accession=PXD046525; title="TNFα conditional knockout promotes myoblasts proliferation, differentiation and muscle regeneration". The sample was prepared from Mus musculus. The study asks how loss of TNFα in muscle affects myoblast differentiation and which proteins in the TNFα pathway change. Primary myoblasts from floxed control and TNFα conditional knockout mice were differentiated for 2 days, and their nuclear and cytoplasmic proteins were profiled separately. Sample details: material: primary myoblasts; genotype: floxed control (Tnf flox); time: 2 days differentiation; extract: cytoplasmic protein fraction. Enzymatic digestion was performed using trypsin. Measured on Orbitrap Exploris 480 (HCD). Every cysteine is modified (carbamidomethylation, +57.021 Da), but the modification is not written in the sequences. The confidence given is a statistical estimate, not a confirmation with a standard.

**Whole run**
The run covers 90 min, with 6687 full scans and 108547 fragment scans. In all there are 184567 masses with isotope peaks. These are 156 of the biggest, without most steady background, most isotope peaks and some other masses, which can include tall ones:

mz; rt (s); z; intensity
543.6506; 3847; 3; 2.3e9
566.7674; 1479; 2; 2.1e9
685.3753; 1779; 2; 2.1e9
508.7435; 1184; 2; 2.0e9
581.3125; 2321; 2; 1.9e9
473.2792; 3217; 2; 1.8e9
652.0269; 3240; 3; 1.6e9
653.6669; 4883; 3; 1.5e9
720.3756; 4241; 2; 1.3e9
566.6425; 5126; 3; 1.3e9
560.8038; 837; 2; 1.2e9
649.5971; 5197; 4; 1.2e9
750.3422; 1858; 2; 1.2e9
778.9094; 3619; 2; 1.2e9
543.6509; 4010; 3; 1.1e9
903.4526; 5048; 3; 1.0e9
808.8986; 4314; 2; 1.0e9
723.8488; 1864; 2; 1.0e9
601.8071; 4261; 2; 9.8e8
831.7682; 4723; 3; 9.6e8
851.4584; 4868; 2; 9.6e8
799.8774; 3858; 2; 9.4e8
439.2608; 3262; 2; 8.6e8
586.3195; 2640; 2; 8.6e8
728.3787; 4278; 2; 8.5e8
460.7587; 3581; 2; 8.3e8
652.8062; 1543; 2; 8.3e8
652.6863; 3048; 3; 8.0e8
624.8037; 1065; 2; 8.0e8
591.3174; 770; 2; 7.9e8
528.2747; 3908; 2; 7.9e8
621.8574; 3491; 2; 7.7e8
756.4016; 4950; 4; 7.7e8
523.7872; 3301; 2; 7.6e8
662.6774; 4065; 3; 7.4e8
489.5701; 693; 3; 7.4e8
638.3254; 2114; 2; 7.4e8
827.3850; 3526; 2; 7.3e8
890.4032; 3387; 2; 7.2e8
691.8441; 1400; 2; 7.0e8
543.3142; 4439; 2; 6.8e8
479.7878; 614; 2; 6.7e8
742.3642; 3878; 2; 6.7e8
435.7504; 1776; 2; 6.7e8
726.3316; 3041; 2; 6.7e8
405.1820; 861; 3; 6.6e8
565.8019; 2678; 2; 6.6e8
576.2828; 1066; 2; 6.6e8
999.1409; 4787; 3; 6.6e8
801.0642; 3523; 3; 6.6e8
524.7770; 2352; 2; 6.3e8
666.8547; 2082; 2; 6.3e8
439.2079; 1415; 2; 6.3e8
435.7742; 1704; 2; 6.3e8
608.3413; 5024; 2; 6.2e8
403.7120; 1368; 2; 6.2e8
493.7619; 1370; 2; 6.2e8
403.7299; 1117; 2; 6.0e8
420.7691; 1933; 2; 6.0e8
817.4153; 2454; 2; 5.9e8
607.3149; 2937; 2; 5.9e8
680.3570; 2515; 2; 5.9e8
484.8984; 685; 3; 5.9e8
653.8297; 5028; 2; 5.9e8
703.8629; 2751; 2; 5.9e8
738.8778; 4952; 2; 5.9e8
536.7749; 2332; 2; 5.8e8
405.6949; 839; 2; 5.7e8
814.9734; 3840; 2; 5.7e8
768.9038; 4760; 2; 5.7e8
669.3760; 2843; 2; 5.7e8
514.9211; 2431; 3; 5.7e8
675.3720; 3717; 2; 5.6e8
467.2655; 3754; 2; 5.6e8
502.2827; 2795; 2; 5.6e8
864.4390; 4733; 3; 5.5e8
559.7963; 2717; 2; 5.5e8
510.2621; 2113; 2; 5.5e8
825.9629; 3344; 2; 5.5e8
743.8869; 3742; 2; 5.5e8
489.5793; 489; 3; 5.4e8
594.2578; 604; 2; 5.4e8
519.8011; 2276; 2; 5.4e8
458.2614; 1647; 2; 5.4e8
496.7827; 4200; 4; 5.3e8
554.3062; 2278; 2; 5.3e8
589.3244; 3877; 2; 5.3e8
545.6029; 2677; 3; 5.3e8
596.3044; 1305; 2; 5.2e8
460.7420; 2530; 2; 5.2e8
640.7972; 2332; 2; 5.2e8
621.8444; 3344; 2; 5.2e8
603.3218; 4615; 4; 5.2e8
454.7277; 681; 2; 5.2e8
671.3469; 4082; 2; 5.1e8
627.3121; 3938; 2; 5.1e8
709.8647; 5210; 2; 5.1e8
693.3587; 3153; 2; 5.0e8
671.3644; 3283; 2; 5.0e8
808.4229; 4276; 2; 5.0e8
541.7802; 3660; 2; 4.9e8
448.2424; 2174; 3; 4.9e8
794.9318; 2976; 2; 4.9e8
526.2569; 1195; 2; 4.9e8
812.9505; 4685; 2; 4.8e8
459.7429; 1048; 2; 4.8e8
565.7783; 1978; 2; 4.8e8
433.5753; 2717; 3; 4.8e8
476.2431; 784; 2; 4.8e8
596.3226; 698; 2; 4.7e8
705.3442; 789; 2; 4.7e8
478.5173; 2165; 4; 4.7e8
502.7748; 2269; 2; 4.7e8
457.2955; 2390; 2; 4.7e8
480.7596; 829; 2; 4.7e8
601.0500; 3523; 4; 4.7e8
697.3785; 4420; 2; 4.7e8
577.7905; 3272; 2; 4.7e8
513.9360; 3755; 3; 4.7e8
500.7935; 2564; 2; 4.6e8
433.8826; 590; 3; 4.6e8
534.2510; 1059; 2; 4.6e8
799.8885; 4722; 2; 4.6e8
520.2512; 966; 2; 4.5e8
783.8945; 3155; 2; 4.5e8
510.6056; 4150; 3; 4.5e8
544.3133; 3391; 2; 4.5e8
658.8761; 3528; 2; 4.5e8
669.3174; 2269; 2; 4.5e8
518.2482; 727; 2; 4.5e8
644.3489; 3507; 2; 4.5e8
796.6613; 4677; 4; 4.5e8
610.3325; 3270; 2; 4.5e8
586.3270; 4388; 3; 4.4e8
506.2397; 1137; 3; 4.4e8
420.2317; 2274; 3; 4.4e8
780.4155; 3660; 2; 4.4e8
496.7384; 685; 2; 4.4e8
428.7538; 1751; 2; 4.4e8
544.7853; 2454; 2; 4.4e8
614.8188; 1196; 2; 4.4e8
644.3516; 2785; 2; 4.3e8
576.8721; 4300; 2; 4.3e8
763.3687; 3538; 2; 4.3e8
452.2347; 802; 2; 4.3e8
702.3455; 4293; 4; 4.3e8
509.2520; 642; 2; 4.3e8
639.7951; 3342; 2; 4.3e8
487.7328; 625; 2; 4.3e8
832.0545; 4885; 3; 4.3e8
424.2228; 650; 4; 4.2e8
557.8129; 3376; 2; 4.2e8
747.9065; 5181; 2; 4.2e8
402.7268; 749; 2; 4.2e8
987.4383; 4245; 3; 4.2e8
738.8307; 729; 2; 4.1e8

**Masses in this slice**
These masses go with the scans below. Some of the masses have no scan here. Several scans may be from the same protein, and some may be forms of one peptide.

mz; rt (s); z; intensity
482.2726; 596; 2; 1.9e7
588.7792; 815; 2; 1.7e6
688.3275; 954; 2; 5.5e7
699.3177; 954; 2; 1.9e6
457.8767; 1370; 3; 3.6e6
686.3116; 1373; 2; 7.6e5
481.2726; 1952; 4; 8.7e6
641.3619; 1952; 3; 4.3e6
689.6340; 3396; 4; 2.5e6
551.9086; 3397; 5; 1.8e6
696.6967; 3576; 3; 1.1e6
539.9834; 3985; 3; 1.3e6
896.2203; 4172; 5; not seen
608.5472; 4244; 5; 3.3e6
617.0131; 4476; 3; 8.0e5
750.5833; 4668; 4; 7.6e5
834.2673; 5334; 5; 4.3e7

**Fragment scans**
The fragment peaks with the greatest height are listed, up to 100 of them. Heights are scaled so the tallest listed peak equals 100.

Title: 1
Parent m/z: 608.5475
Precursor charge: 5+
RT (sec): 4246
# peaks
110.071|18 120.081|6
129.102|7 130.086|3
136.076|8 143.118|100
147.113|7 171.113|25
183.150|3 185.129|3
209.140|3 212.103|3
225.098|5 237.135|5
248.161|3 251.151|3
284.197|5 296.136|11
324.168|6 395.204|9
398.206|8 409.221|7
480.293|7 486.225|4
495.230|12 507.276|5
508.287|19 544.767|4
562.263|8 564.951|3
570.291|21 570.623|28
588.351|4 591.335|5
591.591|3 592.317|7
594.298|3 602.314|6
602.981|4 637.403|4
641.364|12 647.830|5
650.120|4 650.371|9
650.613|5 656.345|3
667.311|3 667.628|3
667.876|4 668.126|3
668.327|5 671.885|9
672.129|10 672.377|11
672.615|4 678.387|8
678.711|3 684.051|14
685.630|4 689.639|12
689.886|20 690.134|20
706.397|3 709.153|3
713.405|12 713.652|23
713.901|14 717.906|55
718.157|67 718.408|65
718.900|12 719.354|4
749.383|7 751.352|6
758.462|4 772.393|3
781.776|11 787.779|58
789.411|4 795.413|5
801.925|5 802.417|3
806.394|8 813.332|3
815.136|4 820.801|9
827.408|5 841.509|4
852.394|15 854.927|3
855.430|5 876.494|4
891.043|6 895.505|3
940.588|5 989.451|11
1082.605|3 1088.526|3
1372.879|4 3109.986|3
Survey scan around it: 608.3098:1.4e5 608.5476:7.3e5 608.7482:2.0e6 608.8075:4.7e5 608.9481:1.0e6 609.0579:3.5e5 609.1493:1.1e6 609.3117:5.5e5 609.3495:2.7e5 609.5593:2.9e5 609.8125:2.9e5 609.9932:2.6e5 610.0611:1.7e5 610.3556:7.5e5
Assignments:
| m/z | ion |
|---|---|
| 143.118 | a2 |
| 787.779 | y22^3 |
| 171.113 | b2 |
| 110.071 | immonium H |
| 852.394 | y8 |
| 684.051 | y19^3 |
| 641.364 | y18^3 |
| 495.230 | y9^2 |
| 296.136 | internal ASH |
| 989.451 | y9 |
| 820.801 | y23^3 |
| 395.204 | internal ASHV |
| 678.387 | b7 |
| 409.221 | internal LASH |
| 129.102 | y1-H2O |
| 147.113 | y1 |
| 324.168 | internal SHV |
| 751.352 | y7 |
| 507.276 | y5 |
| 284.197 | b3 |
| 876.494 | b9 |
| 544.767 | y10^2 |
| 486.225 | y9-H2O^2 |
| 248.161 | y2 |
| 130.086 | y1-NH3 |
| 895.505 | y25^3 |
| 594.298 | y11^2 |
| 1088.526 | y10 |
Proposed sequence: GILASHVPTLQVLRPGLVVVHTEDGTTTK
How sure: 0.99

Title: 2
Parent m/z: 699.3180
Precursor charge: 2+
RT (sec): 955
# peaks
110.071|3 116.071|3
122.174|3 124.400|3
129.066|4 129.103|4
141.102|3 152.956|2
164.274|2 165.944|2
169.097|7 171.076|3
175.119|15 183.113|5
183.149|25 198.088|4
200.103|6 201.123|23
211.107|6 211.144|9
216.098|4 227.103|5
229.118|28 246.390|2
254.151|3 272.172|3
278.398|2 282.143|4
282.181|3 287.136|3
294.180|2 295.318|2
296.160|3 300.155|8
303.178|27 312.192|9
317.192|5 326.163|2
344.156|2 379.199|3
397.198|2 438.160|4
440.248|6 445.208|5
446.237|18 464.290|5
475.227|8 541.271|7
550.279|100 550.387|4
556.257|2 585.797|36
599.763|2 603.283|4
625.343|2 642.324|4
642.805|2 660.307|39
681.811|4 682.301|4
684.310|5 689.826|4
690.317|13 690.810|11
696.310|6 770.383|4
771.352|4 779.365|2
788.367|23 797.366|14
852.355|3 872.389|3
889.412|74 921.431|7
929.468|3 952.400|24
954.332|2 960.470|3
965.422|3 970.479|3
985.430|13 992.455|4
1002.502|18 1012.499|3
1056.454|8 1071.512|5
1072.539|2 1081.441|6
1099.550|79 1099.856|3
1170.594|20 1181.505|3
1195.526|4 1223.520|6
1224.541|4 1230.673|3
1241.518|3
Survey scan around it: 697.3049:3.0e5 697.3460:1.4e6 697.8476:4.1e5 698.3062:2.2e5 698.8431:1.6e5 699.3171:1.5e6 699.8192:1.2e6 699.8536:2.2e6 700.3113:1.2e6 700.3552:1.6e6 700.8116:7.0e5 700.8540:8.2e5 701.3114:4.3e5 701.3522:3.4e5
Assignments: none
Proposed sequence: not identified

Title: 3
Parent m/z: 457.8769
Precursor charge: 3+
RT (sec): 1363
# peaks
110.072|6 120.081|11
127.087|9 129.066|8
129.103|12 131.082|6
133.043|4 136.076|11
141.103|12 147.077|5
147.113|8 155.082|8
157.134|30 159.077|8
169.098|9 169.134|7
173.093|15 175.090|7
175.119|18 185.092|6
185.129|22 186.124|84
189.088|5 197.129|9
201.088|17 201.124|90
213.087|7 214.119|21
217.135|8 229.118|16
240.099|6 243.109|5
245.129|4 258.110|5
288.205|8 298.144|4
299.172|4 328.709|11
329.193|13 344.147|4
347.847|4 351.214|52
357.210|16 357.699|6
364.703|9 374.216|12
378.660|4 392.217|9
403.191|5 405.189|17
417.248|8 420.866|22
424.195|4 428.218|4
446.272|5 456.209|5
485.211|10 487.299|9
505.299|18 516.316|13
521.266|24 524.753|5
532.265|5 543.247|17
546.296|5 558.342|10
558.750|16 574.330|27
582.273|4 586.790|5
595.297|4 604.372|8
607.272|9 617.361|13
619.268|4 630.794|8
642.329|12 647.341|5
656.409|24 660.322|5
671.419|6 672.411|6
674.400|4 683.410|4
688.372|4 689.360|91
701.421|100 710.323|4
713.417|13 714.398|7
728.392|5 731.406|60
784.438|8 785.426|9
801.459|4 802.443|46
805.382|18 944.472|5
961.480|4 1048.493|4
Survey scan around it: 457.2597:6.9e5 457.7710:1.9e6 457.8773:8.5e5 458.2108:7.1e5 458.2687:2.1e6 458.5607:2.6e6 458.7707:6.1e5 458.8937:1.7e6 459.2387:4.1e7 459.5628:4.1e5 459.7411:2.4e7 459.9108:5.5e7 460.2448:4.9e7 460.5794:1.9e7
Assignments:
| m/z | ion |
|---|---|
| 175.119 | y1 |
| 405.189 | y10^3 |
| 558.750 | y9^2 |
| 329.193 | y3 |
| 120.081 | immonium F |
| 485.211 | y8^2 |
| 607.272 | y10^2 |
| 159.077 | b2 |
| 110.072 | immonium H |
| 131.082 | a2 |
| 595.297 | y5 |
| 710.323 | y6 |
| 424.195 | y11^3 |
| 133.043 | immonium C(cam) |
Proposed sequence: TGPFCVDHEPGR
How sure: 0.90

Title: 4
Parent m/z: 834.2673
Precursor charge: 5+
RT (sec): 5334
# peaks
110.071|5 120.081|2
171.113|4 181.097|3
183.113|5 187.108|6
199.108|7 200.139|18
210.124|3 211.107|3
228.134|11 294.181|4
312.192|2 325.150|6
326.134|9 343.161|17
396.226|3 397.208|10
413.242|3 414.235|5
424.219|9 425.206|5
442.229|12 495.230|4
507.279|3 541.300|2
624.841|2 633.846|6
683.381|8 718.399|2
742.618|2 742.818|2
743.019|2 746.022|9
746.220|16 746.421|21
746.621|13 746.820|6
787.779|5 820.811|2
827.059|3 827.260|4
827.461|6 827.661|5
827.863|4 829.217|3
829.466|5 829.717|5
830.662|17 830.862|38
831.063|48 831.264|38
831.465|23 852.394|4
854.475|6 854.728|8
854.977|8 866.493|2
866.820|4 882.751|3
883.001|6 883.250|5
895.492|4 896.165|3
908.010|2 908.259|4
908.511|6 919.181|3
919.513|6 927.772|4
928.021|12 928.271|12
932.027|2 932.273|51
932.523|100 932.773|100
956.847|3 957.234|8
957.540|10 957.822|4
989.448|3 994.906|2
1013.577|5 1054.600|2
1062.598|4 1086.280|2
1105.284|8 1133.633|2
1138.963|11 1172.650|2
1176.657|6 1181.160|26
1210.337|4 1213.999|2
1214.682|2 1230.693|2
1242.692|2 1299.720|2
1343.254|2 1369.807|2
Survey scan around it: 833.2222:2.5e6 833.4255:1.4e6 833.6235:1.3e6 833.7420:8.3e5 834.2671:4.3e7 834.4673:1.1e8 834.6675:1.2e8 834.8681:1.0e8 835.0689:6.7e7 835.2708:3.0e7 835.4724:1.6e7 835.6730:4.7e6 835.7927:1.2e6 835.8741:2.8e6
Relative to scan 1, this peptide measures about 1128.60 Da heavier. The peaks in common include that scan's y5, y8, y9, y9^2, y22^3, y23^3 and y25^3.
Assignments:
| m/z | ion |
|---|---|
| 831.063 | parent-NH3^5 13C |
| 831.264 | parent-NH3^5 13C2 |
| 830.862 | parent-NH3^5 |
| 1181.160 | y22^2 |
| 831.465 | parent-NH3^5 13C3 |
| 200.139 | a2 |
| 830.662 | parent-H2O^5 |
| 343.161 | b3 |
| 442.229 | b4 |
| 1138.963 | y33^3 |
| 228.134 | b2 |
| 424.219 | b4-H2O |
| 326.134 | b3-NH3 |
| 1105.284 | y32^3 |
| 1176.657 | y34^3 |
| 325.150 | b3-H2O |
| 919.513 | y26^3 13C |
| 854.475 | b8 |
| 787.779 | y22^3 |
| 414.235 | a4 |
| 425.206 | b4-NH3 |
| 110.071 | immonium H |
| 1013.577 | y29^3 |
| 895.492 | y25^3 |
| 852.394 | y8 |
| 1062.598 | y30^3 |
| 1210.337 | y35^3 |
| 294.181 | internal PTL-H2O |
| 495.230 | y9^2 |
| 866.820 | y24^3 13C |
| 413.242 | internal PTLT |
| 989.448 | y9 |
| 919.181 | y26^3 |
| 507.279 | y5 |
| 211.107 | b2-NH3 |
| 210.124 | b2-H2O |
| 312.192 | internal PTL |
| 1242.692 | y36^3 |
| 1230.693 | y23^2 |
| 820.811 | y23^3 |
| 1086.280 | y31^3 |
| 120.081 | immonium F |
| 866.493 | y24^3 |
| 1172.650 | y22-NH3^2 |
| 541.300 | internal PTLTGA |
Proposed sequence: QVDVPTLTGAFGILASHVPTLQVLRPGLVVVHTEDGTTTK
How sure: 0.90

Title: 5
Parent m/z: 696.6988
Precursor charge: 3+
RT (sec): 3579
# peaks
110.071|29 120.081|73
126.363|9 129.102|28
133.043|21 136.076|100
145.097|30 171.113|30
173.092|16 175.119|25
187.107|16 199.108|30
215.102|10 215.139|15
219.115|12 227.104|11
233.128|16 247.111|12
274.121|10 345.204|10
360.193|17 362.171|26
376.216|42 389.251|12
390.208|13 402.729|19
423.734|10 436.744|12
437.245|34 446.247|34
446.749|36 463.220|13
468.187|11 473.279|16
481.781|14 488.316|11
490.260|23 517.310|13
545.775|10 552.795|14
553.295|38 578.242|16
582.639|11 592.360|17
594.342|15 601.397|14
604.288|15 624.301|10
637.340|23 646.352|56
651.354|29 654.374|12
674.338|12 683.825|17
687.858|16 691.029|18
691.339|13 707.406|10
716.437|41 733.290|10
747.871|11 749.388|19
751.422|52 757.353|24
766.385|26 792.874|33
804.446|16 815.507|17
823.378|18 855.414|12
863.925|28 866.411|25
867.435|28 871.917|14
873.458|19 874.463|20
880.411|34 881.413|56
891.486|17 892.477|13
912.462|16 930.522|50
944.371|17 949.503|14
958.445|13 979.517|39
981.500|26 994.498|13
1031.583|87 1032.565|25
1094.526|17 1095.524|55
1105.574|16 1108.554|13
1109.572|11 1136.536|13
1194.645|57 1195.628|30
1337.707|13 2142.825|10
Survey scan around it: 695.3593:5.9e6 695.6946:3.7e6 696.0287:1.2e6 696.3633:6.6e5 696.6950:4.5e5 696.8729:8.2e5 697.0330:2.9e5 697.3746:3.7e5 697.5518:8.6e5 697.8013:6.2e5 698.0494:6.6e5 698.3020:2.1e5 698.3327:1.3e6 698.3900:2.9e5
Assignments:
| m/z | ion |
|---|---|
| 751.422 | y7 |
| 376.216 | y7^2 |
| 979.517 | y9 |
| 110.071 | immonium H |
| 867.435 | b7 |
| 175.119 | y1 |
| 637.340 | y6-NH3 |
| 490.260 | y9^2 |
| 133.043 | immonium C(cam) |
| 691.029 | parent-NH3^3 |
| 215.139 | a2 |
| 517.310 | y5 |
| 1108.554 | y10 |
| 691.339 | y12^2 |
| 654.374 | y6 |
| 1109.572 | b9 |
| 747.871 | y13^2 |
| 545.775 | y10-H2O^2 |
| 345.204 | b6-H2O^2 |
| 707.406 | b6 |
Proposed sequence: EITHLLCIEPMPHSAIAR
How sure: 0.99

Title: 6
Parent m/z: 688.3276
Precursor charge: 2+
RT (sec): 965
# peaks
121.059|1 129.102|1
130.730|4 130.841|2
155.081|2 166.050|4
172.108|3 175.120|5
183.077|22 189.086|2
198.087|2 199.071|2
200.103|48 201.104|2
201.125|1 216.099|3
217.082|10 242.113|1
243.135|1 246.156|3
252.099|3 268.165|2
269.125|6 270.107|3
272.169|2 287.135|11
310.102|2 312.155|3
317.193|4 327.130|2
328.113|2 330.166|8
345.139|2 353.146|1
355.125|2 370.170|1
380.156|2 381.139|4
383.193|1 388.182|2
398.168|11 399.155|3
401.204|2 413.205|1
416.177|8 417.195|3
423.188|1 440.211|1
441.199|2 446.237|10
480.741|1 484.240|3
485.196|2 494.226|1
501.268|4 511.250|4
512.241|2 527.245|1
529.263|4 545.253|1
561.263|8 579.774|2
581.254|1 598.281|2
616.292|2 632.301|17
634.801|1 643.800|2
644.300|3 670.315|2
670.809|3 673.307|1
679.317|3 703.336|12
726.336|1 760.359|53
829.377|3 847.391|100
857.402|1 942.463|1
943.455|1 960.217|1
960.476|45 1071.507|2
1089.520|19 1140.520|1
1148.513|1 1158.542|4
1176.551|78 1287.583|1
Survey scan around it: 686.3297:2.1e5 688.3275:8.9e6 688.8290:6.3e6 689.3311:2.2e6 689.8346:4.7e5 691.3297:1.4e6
Assignments:
| m/z | ion |
|---|---|
| 847.391 | y9 |
| 1176.551 | y12 |
| 760.359 | y8 |
| 200.103 | b2 |
| 960.476 | y10 |
| 183.077 | b2-NH3 |
| 1089.520 | y11 |
| 632.301 | y6 |
| 703.336 | y7 |
| 287.135 | b3 |
| 398.168 | b4-H2O |
| 217.082 | internal SE |
| 446.237 | y4 |
| 561.263 | y5 |
| 416.177 | b4 |
| 330.166 | internal SEL |
| 269.125 | b3-H2O |
| 175.120 | y1 |
| 1158.542 | y12-H2O |
| 317.193 | y3 |
| 501.268 | a5 |
| 529.263 | b5 |
| 511.250 | b5-H2O |
| 679.317 | parent-H2O^2 |
| 644.300 | y13-NH3^2 |
| 172.108 | a2 |
| 399.155 | b4-NH3 |
| 216.099 | internal QS |
| 246.156 | y2 |
| 312.155 | internal SEL-H2O |
| 270.107 | b3-NH3 |
| 829.377 | y9-H2O |
| 579.774 | y12-H2O^2 |
| 201.104 | b2 13C |
| 643.800 | y13-H2O^2 |
| 1071.507 | y11-H2O |
| 388.182 | a4 |
| 198.087 | internal QS-H2O |
| 598.281 | b6-H2O |
| 189.086 | internal SE-CO |
| 345.139 | internal QSE |
| 199.071 | internal SE-H2O |
| 616.292 | b6 |
| 327.130 | internal QSE-H2O |
| 480.741 | y10^2 |
| 943.455 | y10-NH3 |
| 243.135 | internal EL |
| 942.463 | y10-H2O |
| 201.125 | internal LS |
| 1287.583 | y13-NH3 |
| 726.336 | b8-H2O |
Proposed sequence: AQSELSGAADEAAR
How sure: 0.99

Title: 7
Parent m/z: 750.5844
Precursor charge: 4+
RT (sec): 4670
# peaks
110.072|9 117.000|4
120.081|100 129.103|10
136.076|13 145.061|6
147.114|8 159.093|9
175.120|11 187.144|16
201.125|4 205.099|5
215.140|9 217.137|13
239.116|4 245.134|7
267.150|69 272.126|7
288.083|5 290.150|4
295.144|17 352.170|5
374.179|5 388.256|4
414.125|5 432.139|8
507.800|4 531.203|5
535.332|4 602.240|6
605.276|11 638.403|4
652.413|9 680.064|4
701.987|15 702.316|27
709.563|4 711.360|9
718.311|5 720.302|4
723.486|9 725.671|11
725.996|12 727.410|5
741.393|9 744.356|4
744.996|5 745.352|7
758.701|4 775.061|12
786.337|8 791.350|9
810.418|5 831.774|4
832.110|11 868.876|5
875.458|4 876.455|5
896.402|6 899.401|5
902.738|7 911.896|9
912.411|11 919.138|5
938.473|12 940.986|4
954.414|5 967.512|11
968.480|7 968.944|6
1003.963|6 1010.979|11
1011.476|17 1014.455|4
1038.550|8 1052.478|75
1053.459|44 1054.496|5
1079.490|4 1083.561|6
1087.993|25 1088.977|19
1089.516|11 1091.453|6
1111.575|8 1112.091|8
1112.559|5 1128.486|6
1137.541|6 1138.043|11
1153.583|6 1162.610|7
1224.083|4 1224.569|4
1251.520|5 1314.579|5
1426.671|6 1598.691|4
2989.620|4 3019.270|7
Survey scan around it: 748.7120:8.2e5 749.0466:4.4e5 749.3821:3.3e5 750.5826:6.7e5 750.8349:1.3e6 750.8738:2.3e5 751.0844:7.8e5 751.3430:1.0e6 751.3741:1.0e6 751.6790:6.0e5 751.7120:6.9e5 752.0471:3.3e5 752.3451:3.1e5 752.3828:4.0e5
Assignments:
| m/z | ion |
|---|---|
| 120.081 | immonium F |
| 1052.478 | y17^2 |
| 267.150 | a2 |
| 702.316 | y17^3 13C |
| 1087.993 | y18^2 |
| 295.144 | b2 |
| 701.987 | y17^3 |
| 136.076 | immonium Y |
| 175.120 | y1 |
| 1138.043 | y19^2 13C |
| 725.671 | y18^3 |
| 605.276 | y4 |
| 110.072 | immonium H |
| 159.093 | immonium W |
| 791.350 | y6 |
| 911.896 | y14^2 |
| 272.126 | internal GDV |
| 1003.963 | y16^2 |
| 145.061 | internal GS |
| 1137.541 | y19^2 |
| 896.402 | b9 |
| 1091.453 | y8 |
| 954.414 | y7 |
| 205.099 | internal FG |
| 718.311 | y11^2 |
| 1251.520 | y9 |
| 352.170 | b3 |
| 290.150 | y2 |
| 201.125 | internal LS |
| 1598.691 | y12 |
| 1014.455 | b19-H2O^2 |
| 758.701 | y19^3 |
| 720.302 | y5 |
| 1079.490 | y18-NH3^2 |
Proposed sequence: FFGSDGDVAPALSHYALCHYADWEDR
How sure: 0.99

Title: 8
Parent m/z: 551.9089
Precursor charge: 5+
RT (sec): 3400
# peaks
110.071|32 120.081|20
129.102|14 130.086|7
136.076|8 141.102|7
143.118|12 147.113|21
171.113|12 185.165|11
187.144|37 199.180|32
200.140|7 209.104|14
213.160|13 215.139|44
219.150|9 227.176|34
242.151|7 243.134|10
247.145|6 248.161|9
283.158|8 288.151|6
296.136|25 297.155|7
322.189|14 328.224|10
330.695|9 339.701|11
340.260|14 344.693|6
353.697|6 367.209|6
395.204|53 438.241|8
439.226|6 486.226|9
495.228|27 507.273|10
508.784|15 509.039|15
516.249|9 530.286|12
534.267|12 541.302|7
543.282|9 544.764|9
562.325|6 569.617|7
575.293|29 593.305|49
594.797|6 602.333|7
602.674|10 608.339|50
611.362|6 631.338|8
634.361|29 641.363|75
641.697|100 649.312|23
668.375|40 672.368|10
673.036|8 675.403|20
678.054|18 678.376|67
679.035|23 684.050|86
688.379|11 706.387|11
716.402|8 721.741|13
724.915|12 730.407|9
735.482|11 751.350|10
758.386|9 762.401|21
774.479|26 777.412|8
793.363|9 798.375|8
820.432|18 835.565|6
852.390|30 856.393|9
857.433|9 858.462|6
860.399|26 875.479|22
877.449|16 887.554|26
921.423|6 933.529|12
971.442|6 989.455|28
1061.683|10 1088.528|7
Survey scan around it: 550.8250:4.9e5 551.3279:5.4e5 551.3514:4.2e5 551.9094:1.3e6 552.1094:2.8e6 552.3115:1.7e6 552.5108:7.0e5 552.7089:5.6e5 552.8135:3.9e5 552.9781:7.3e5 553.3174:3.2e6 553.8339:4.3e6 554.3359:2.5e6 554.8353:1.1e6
Relative to scan 1, the neutral mass is about 283.19 Da lighter. Recurring here: scan 1's y7, y8, y9, y9^2, y10, y10^2, y18^3 and y19^3. Shifted by that mass: that scan's b7 to 395.204 (b4 here), b9 to 593.305 (b6 here).
Assignments:
| m/z | ion |
|---|---|
| 641.697 | y18^3 13C |
| 684.050 | y19^3 |
| 641.363 | y18^3 |
| 395.204 | b4 |
| 608.339 | y17^3 |
| 593.305 | b6 |
| 110.071 | immonium H |
| 852.390 | y8 |
| 575.293 | b6-H2O |
| 989.455 | y9 |
| 495.228 | y9^2 |
| 296.136 | b3 |
| 147.113 | y1 |
| 129.102 | y1-H2O |
| 721.741 | y20^3 |
| 933.529 | b9 |
| 706.387 | b7 |
| 688.379 | b7-H2O |
| 751.350 | y7 |
| 507.273 | y5 |
| 544.764 | y10^2 |
| 486.226 | y9-H2O^2 |
| 248.161 | y2 |
| 777.412 | y15^2 |
| 130.086 | y1-NH3 |
| 297.155 | b6^2 |
| 1088.528 | y10 |
| 288.151 | b6-H2O^2 |
| 971.442 | y9-H2O |
| 353.697 | b7^2 |
| 344.693 | b7-H2O^2 |
| 367.209 | a4 |
Proposed sequence: ASHVPTLQVLRPGLVVVHTEDGTTTK
How sure: 0.99

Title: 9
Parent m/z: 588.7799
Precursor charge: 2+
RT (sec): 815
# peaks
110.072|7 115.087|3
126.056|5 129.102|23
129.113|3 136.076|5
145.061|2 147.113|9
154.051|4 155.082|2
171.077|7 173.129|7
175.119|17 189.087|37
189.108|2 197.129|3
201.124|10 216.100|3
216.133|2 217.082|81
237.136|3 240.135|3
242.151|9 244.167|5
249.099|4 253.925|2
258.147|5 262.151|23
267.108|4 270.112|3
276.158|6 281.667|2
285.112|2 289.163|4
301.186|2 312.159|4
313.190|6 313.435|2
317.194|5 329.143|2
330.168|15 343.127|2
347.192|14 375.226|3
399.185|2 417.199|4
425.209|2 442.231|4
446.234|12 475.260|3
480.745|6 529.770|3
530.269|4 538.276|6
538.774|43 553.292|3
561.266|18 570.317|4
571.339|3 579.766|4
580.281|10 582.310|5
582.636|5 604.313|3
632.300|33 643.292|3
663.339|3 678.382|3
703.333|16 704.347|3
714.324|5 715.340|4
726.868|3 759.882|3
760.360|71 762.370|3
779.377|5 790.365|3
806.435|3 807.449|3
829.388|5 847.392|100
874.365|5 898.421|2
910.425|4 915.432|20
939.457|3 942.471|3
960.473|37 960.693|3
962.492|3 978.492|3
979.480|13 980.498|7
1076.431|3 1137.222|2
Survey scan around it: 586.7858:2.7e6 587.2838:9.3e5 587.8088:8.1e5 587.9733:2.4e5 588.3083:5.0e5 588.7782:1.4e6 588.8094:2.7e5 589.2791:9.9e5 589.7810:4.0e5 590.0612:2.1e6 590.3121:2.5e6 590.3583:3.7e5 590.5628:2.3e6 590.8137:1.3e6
Against scan 6, the neutral mass is about 199.10 Da lighter. The peaks in common include that scan's y4, y5, y6, y7, y8, y9, y10 and y10^2. Moved by the same mass: scan 6's b4 to 217.082 (b2 here), b5 to 330.168 (b3 here), b6 to 417.199 (b4 here).
Assignments:
| m/z | ion |
|---|---|
| 847.392 | y9 |
| 217.082 | b2 |
| 760.360 | y8 |
| 189.087 | a2 |
| 960.473 | y10 |
| 632.300 | y6 |
| 561.266 | y5 |
| 175.119 | y1 |
| 703.333 | y7 |
| 330.168 | b3 |
| 446.234 | y4 |
| 201.124 | internal LS |
| 173.129 | internal LS-CO |
| 480.745 | y10^2 |
| 317.194 | y3 |
| 829.388 | y9-H2O |
| 258.147 | internal LSG |
| 417.199 | b4 |
| 312.159 | b3-H2O |
| 942.471 | y10-H2O |
| 129.113 | immonium R |
| 216.100 | internal SGA |
| 240.135 | internal LSG-H2O |
| 399.185 | b4-H2O |
| 145.061 | internal SG |
Proposed sequence: SELSGAADEAAR
How sure: 0.99

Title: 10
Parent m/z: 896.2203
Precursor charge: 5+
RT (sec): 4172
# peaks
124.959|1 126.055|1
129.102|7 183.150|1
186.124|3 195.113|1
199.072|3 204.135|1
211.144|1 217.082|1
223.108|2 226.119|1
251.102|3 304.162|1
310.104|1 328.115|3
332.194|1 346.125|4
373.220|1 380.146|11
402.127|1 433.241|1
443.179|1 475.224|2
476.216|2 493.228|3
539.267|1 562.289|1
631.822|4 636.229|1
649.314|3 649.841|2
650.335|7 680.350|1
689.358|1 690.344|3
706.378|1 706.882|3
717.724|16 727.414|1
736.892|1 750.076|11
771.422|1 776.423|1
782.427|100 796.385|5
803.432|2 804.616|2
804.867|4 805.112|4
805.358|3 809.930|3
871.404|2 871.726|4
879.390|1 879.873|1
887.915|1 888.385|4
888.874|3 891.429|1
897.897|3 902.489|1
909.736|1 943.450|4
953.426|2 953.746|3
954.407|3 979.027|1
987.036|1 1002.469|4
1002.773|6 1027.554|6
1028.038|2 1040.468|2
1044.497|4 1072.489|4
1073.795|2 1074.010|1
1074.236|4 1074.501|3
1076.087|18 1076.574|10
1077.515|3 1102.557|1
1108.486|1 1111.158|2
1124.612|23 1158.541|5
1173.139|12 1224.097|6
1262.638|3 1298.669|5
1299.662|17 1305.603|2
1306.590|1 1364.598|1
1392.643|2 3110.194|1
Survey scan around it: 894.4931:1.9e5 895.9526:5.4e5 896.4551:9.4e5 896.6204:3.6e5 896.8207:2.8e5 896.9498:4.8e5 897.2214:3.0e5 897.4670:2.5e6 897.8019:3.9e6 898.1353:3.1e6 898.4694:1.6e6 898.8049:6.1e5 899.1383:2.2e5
Assignments:
| m/z | ion |
|---|---|
| 129.102 | y1-H2O |
| 1158.541 | y9 |
| 631.822 | b12^2 |
| 1072.489 | y28^3 |
| 186.124 | b2 |
| 1262.638 | b12 |
| 953.426 | y25^3 |
| 871.404 | y23^3 |
| 1306.590 | y23^2 |
| 736.892 | b14^2 |
| 1108.486 | y19^2 |
| 680.350 | b13^2 |
| 909.736 | y24^3 |
| 879.390 | y15^2 |
Proposed sequence: GKPVDHLGETLDPLFMDPDLAHGTYTGSCGHVMHAVCWQK
How sure: 0.90

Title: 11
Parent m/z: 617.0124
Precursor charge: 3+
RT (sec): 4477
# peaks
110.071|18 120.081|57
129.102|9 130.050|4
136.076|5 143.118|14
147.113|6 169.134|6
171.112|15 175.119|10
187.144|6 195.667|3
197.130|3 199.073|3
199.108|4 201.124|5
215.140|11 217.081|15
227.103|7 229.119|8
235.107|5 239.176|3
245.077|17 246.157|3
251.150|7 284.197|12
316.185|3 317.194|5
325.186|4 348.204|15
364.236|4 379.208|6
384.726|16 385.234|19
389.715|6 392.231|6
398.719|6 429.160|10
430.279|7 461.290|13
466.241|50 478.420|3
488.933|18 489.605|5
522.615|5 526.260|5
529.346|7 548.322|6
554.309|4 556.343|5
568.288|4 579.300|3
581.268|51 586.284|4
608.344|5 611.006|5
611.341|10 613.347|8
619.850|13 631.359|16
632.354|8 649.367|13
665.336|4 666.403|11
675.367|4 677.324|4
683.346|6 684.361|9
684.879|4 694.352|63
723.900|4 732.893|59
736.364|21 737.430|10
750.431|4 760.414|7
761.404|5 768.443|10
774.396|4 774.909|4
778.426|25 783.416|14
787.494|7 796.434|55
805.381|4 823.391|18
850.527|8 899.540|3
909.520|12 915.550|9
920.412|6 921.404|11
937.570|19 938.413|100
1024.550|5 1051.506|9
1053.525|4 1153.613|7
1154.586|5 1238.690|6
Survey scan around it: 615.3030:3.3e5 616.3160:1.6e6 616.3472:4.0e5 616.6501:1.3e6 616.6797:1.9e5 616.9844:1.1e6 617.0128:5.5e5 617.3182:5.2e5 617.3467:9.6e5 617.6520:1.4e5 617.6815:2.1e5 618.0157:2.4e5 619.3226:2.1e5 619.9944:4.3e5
Assignments:
| m/z | ion |
|---|---|
| 732.893 | y14^2 |
| 937.570 | y9 |
| 110.071 | immonium H |
| 171.112 | b2 |
| 783.416 | y15^2 |
| 143.118 | a2 |
| 619.850 | y12^2 |
| 284.197 | b3 |
| 666.403 | y6 |
| 175.119 | y1 |
| 611.341 | b6 |
| 429.160 | internal PESD |
| 684.361 | y13^2 |
| 850.527 | y8 |
| 430.279 | y4 |
| 529.346 | y5 |
| 1238.690 | y12 |
| 611.006 | parent-H2O^3 |
| 522.615 | y15^3 |
| 317.194 | y3 |
| 675.367 | y13-H2O^2 |
| 774.909 | y15-NH3^2 |
| 723.900 | y14-H2O^2 |
| 246.157 | y2 |
Proposed sequence: GLLTPESDVSIAHVLAAR
How sure: 0.99

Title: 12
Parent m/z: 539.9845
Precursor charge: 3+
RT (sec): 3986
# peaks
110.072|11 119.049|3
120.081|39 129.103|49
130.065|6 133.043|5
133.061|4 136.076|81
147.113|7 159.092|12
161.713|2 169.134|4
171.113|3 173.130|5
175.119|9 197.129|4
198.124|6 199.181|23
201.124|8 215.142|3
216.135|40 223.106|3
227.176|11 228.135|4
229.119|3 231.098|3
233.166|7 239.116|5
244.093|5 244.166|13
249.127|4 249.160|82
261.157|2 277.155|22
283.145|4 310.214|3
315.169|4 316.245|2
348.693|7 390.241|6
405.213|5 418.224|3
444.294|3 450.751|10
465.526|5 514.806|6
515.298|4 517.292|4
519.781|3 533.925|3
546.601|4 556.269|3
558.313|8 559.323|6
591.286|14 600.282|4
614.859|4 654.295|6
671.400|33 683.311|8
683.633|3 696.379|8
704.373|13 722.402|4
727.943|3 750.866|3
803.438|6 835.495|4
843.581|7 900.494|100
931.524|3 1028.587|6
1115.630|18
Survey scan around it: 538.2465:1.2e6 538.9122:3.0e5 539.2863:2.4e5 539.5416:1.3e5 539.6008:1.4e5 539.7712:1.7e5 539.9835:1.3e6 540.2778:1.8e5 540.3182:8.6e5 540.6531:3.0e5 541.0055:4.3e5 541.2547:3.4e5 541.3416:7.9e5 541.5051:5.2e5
Assignments:
| m/z | ion |
|---|---|
| 900.494 | y7 |
| 249.160 | a2 |
| 136.076 | immonium Y |
| 216.135 | internal SK |
| 671.400 | y11^2 |
| 199.181 | internal IL-CO |
| 277.155 | b2 |
| 1115.630 | y9 |
| 591.286 | y4 |
| 704.373 | y5 |
| 159.092 | immonium W |
| 227.176 | internal IL |
| 450.751 | y7^2 |
| 175.119 | y1 |
| 558.313 | y9^2 |
| 201.124 | internal IS |
| 803.438 | y6 |
| 1028.587 | y8 |
| 198.124 | internal SK-H2O |
| 390.241 | b3 |
| 514.806 | y8^2 |
| 173.130 | internal IS-CO |
| 405.213 | y3 |
| 614.859 | y10^2 |
| 169.134 | internal PV-CO |
| 197.129 | internal PV |
| 310.214 | internal PVI |
| 727.943 | y12^2 |
| 231.098 | internal TE |
Proposed sequence: YILISKPVIWTER
How sure: 0.99

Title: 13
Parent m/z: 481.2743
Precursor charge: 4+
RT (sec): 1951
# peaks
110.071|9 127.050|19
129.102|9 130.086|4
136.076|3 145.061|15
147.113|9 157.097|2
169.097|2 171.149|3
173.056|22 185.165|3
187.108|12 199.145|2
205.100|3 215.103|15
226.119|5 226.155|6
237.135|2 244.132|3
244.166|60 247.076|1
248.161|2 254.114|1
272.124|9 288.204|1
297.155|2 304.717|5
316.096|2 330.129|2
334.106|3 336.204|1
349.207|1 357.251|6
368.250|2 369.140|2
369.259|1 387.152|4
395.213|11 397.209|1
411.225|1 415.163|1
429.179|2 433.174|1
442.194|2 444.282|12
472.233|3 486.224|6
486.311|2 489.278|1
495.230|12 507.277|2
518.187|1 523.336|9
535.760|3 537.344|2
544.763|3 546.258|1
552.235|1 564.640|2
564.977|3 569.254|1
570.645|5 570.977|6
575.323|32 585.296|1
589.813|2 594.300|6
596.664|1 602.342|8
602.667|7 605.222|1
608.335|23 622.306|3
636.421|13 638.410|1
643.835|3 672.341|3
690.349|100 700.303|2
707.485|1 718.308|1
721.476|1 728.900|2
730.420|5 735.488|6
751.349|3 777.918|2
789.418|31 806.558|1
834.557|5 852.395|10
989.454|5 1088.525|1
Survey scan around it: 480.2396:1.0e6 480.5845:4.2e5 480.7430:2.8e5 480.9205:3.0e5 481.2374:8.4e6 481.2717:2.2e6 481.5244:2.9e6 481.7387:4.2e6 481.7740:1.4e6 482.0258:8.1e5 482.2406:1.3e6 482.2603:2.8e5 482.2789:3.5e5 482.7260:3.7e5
Compared with scan 8, this peptide measures about 833.44 Da lighter. Recurring here: that scan's y5, y7, y8, y9, y9^2, y10, y10^2 and y17^3.
Assignments:
| m/z | ion |
|---|---|
| 608.335 | y17^3 |
| 636.421 | b6 |
| 495.230 | y9^2 |
| 852.395 | y8 |
| 110.071 | immonium H |
| 523.336 | b5 |
| 129.102 | y1-H2O |
| 147.113 | y1 |
| 486.224 | y9-H2O^2 |
| 594.300 | y11^2 |
| 570.977 | y16^3 13C |
| 735.488 | b7 |
| 834.557 | b8 |
| 570.645 | y16^3 |
| 989.454 | y9 |
| 130.086 | y1-NH3 |
| 185.165 | a2 |
| 751.349 | y7 |
| 643.835 | y12^2 |
| 544.763 | y10^2 |
| 535.760 | y10-H2O^2 |
| 622.306 | y6 |
| 248.161 | y2 |
| 507.277 | y5 |
| 368.250 | b7^2 |
| 1088.525 | y10 |
| 369.259 | b3 |
| 806.558 | a8 |
| 349.207 | y3 |
| 585.296 | y11-H2O^2 |
| 336.204 | internal VVH |
Proposed sequence: VLRPGLVVVHTEDGTTTK
How sure: 0.99

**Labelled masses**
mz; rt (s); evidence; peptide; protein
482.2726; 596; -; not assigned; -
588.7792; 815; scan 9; SELSGAADEAAR; Atp5f1d
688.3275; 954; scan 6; AQSELSGAADEAAR; Atp5f1d
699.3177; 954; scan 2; not assigned; -
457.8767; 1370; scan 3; TGPFCVDHEPGR; Ubr1
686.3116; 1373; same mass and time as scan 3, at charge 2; TGPFCVDHEPGR; Ubr1
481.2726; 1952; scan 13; VLRPGLVVVHTEDGTTTK; Atp5f1d
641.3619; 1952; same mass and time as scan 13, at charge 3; VLRPGLVVVHTEDGTTTK; Atp5f1d
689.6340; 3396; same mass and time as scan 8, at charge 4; ASHVPTLQVLRPGLVVVHTEDGTTTK; Atp5f1d
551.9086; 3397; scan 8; ASHVPTLQVLRPGLVVVHTEDGTTTK; Atp5f1d
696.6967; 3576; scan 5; EITHLLCIEPMPHSAIAR; Ubr1
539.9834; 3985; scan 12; YILISKPVIWTER; Ubr1
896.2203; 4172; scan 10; GKPVDHLGETLDPLFMDPDLAHGTYTGSCGHVMHAVCWQK; Ubr1
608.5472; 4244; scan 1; GILASHVPTLQVLRPGLVVVHTEDGTTTK; Atp5f1d
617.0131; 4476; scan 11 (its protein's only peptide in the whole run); GLLTPESDVSIAHVLAAR; Fam98c (rests on one peptide)
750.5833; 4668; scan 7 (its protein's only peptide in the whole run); FFGSDGDVAPALSHYALCHYADWEDR; Gba2 (rests on one peptide)
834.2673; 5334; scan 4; QVDVPTLTGAFGILASHVPTLQVLRPGLVVVHTEDGTTTK; Atp5f1d

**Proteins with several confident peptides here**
- Scans 1, 4, 6, 8, 9 and 13: 6 peptides of ATP synthase F(1) complex subunit delta, mitochondrial (Atp5f1d, Q9D3D9). These scans cover residues 57-96 and 137-150 of its 168 residues.
- Scans 3, 5, 10 and 12: 4 peptides of E3 ubiquitin-protein ligase UBR1 (Ubr1, O70481). These scans cover residues 159-170, 481-493, 771-788 and 1134-1173 of its 1757 residues.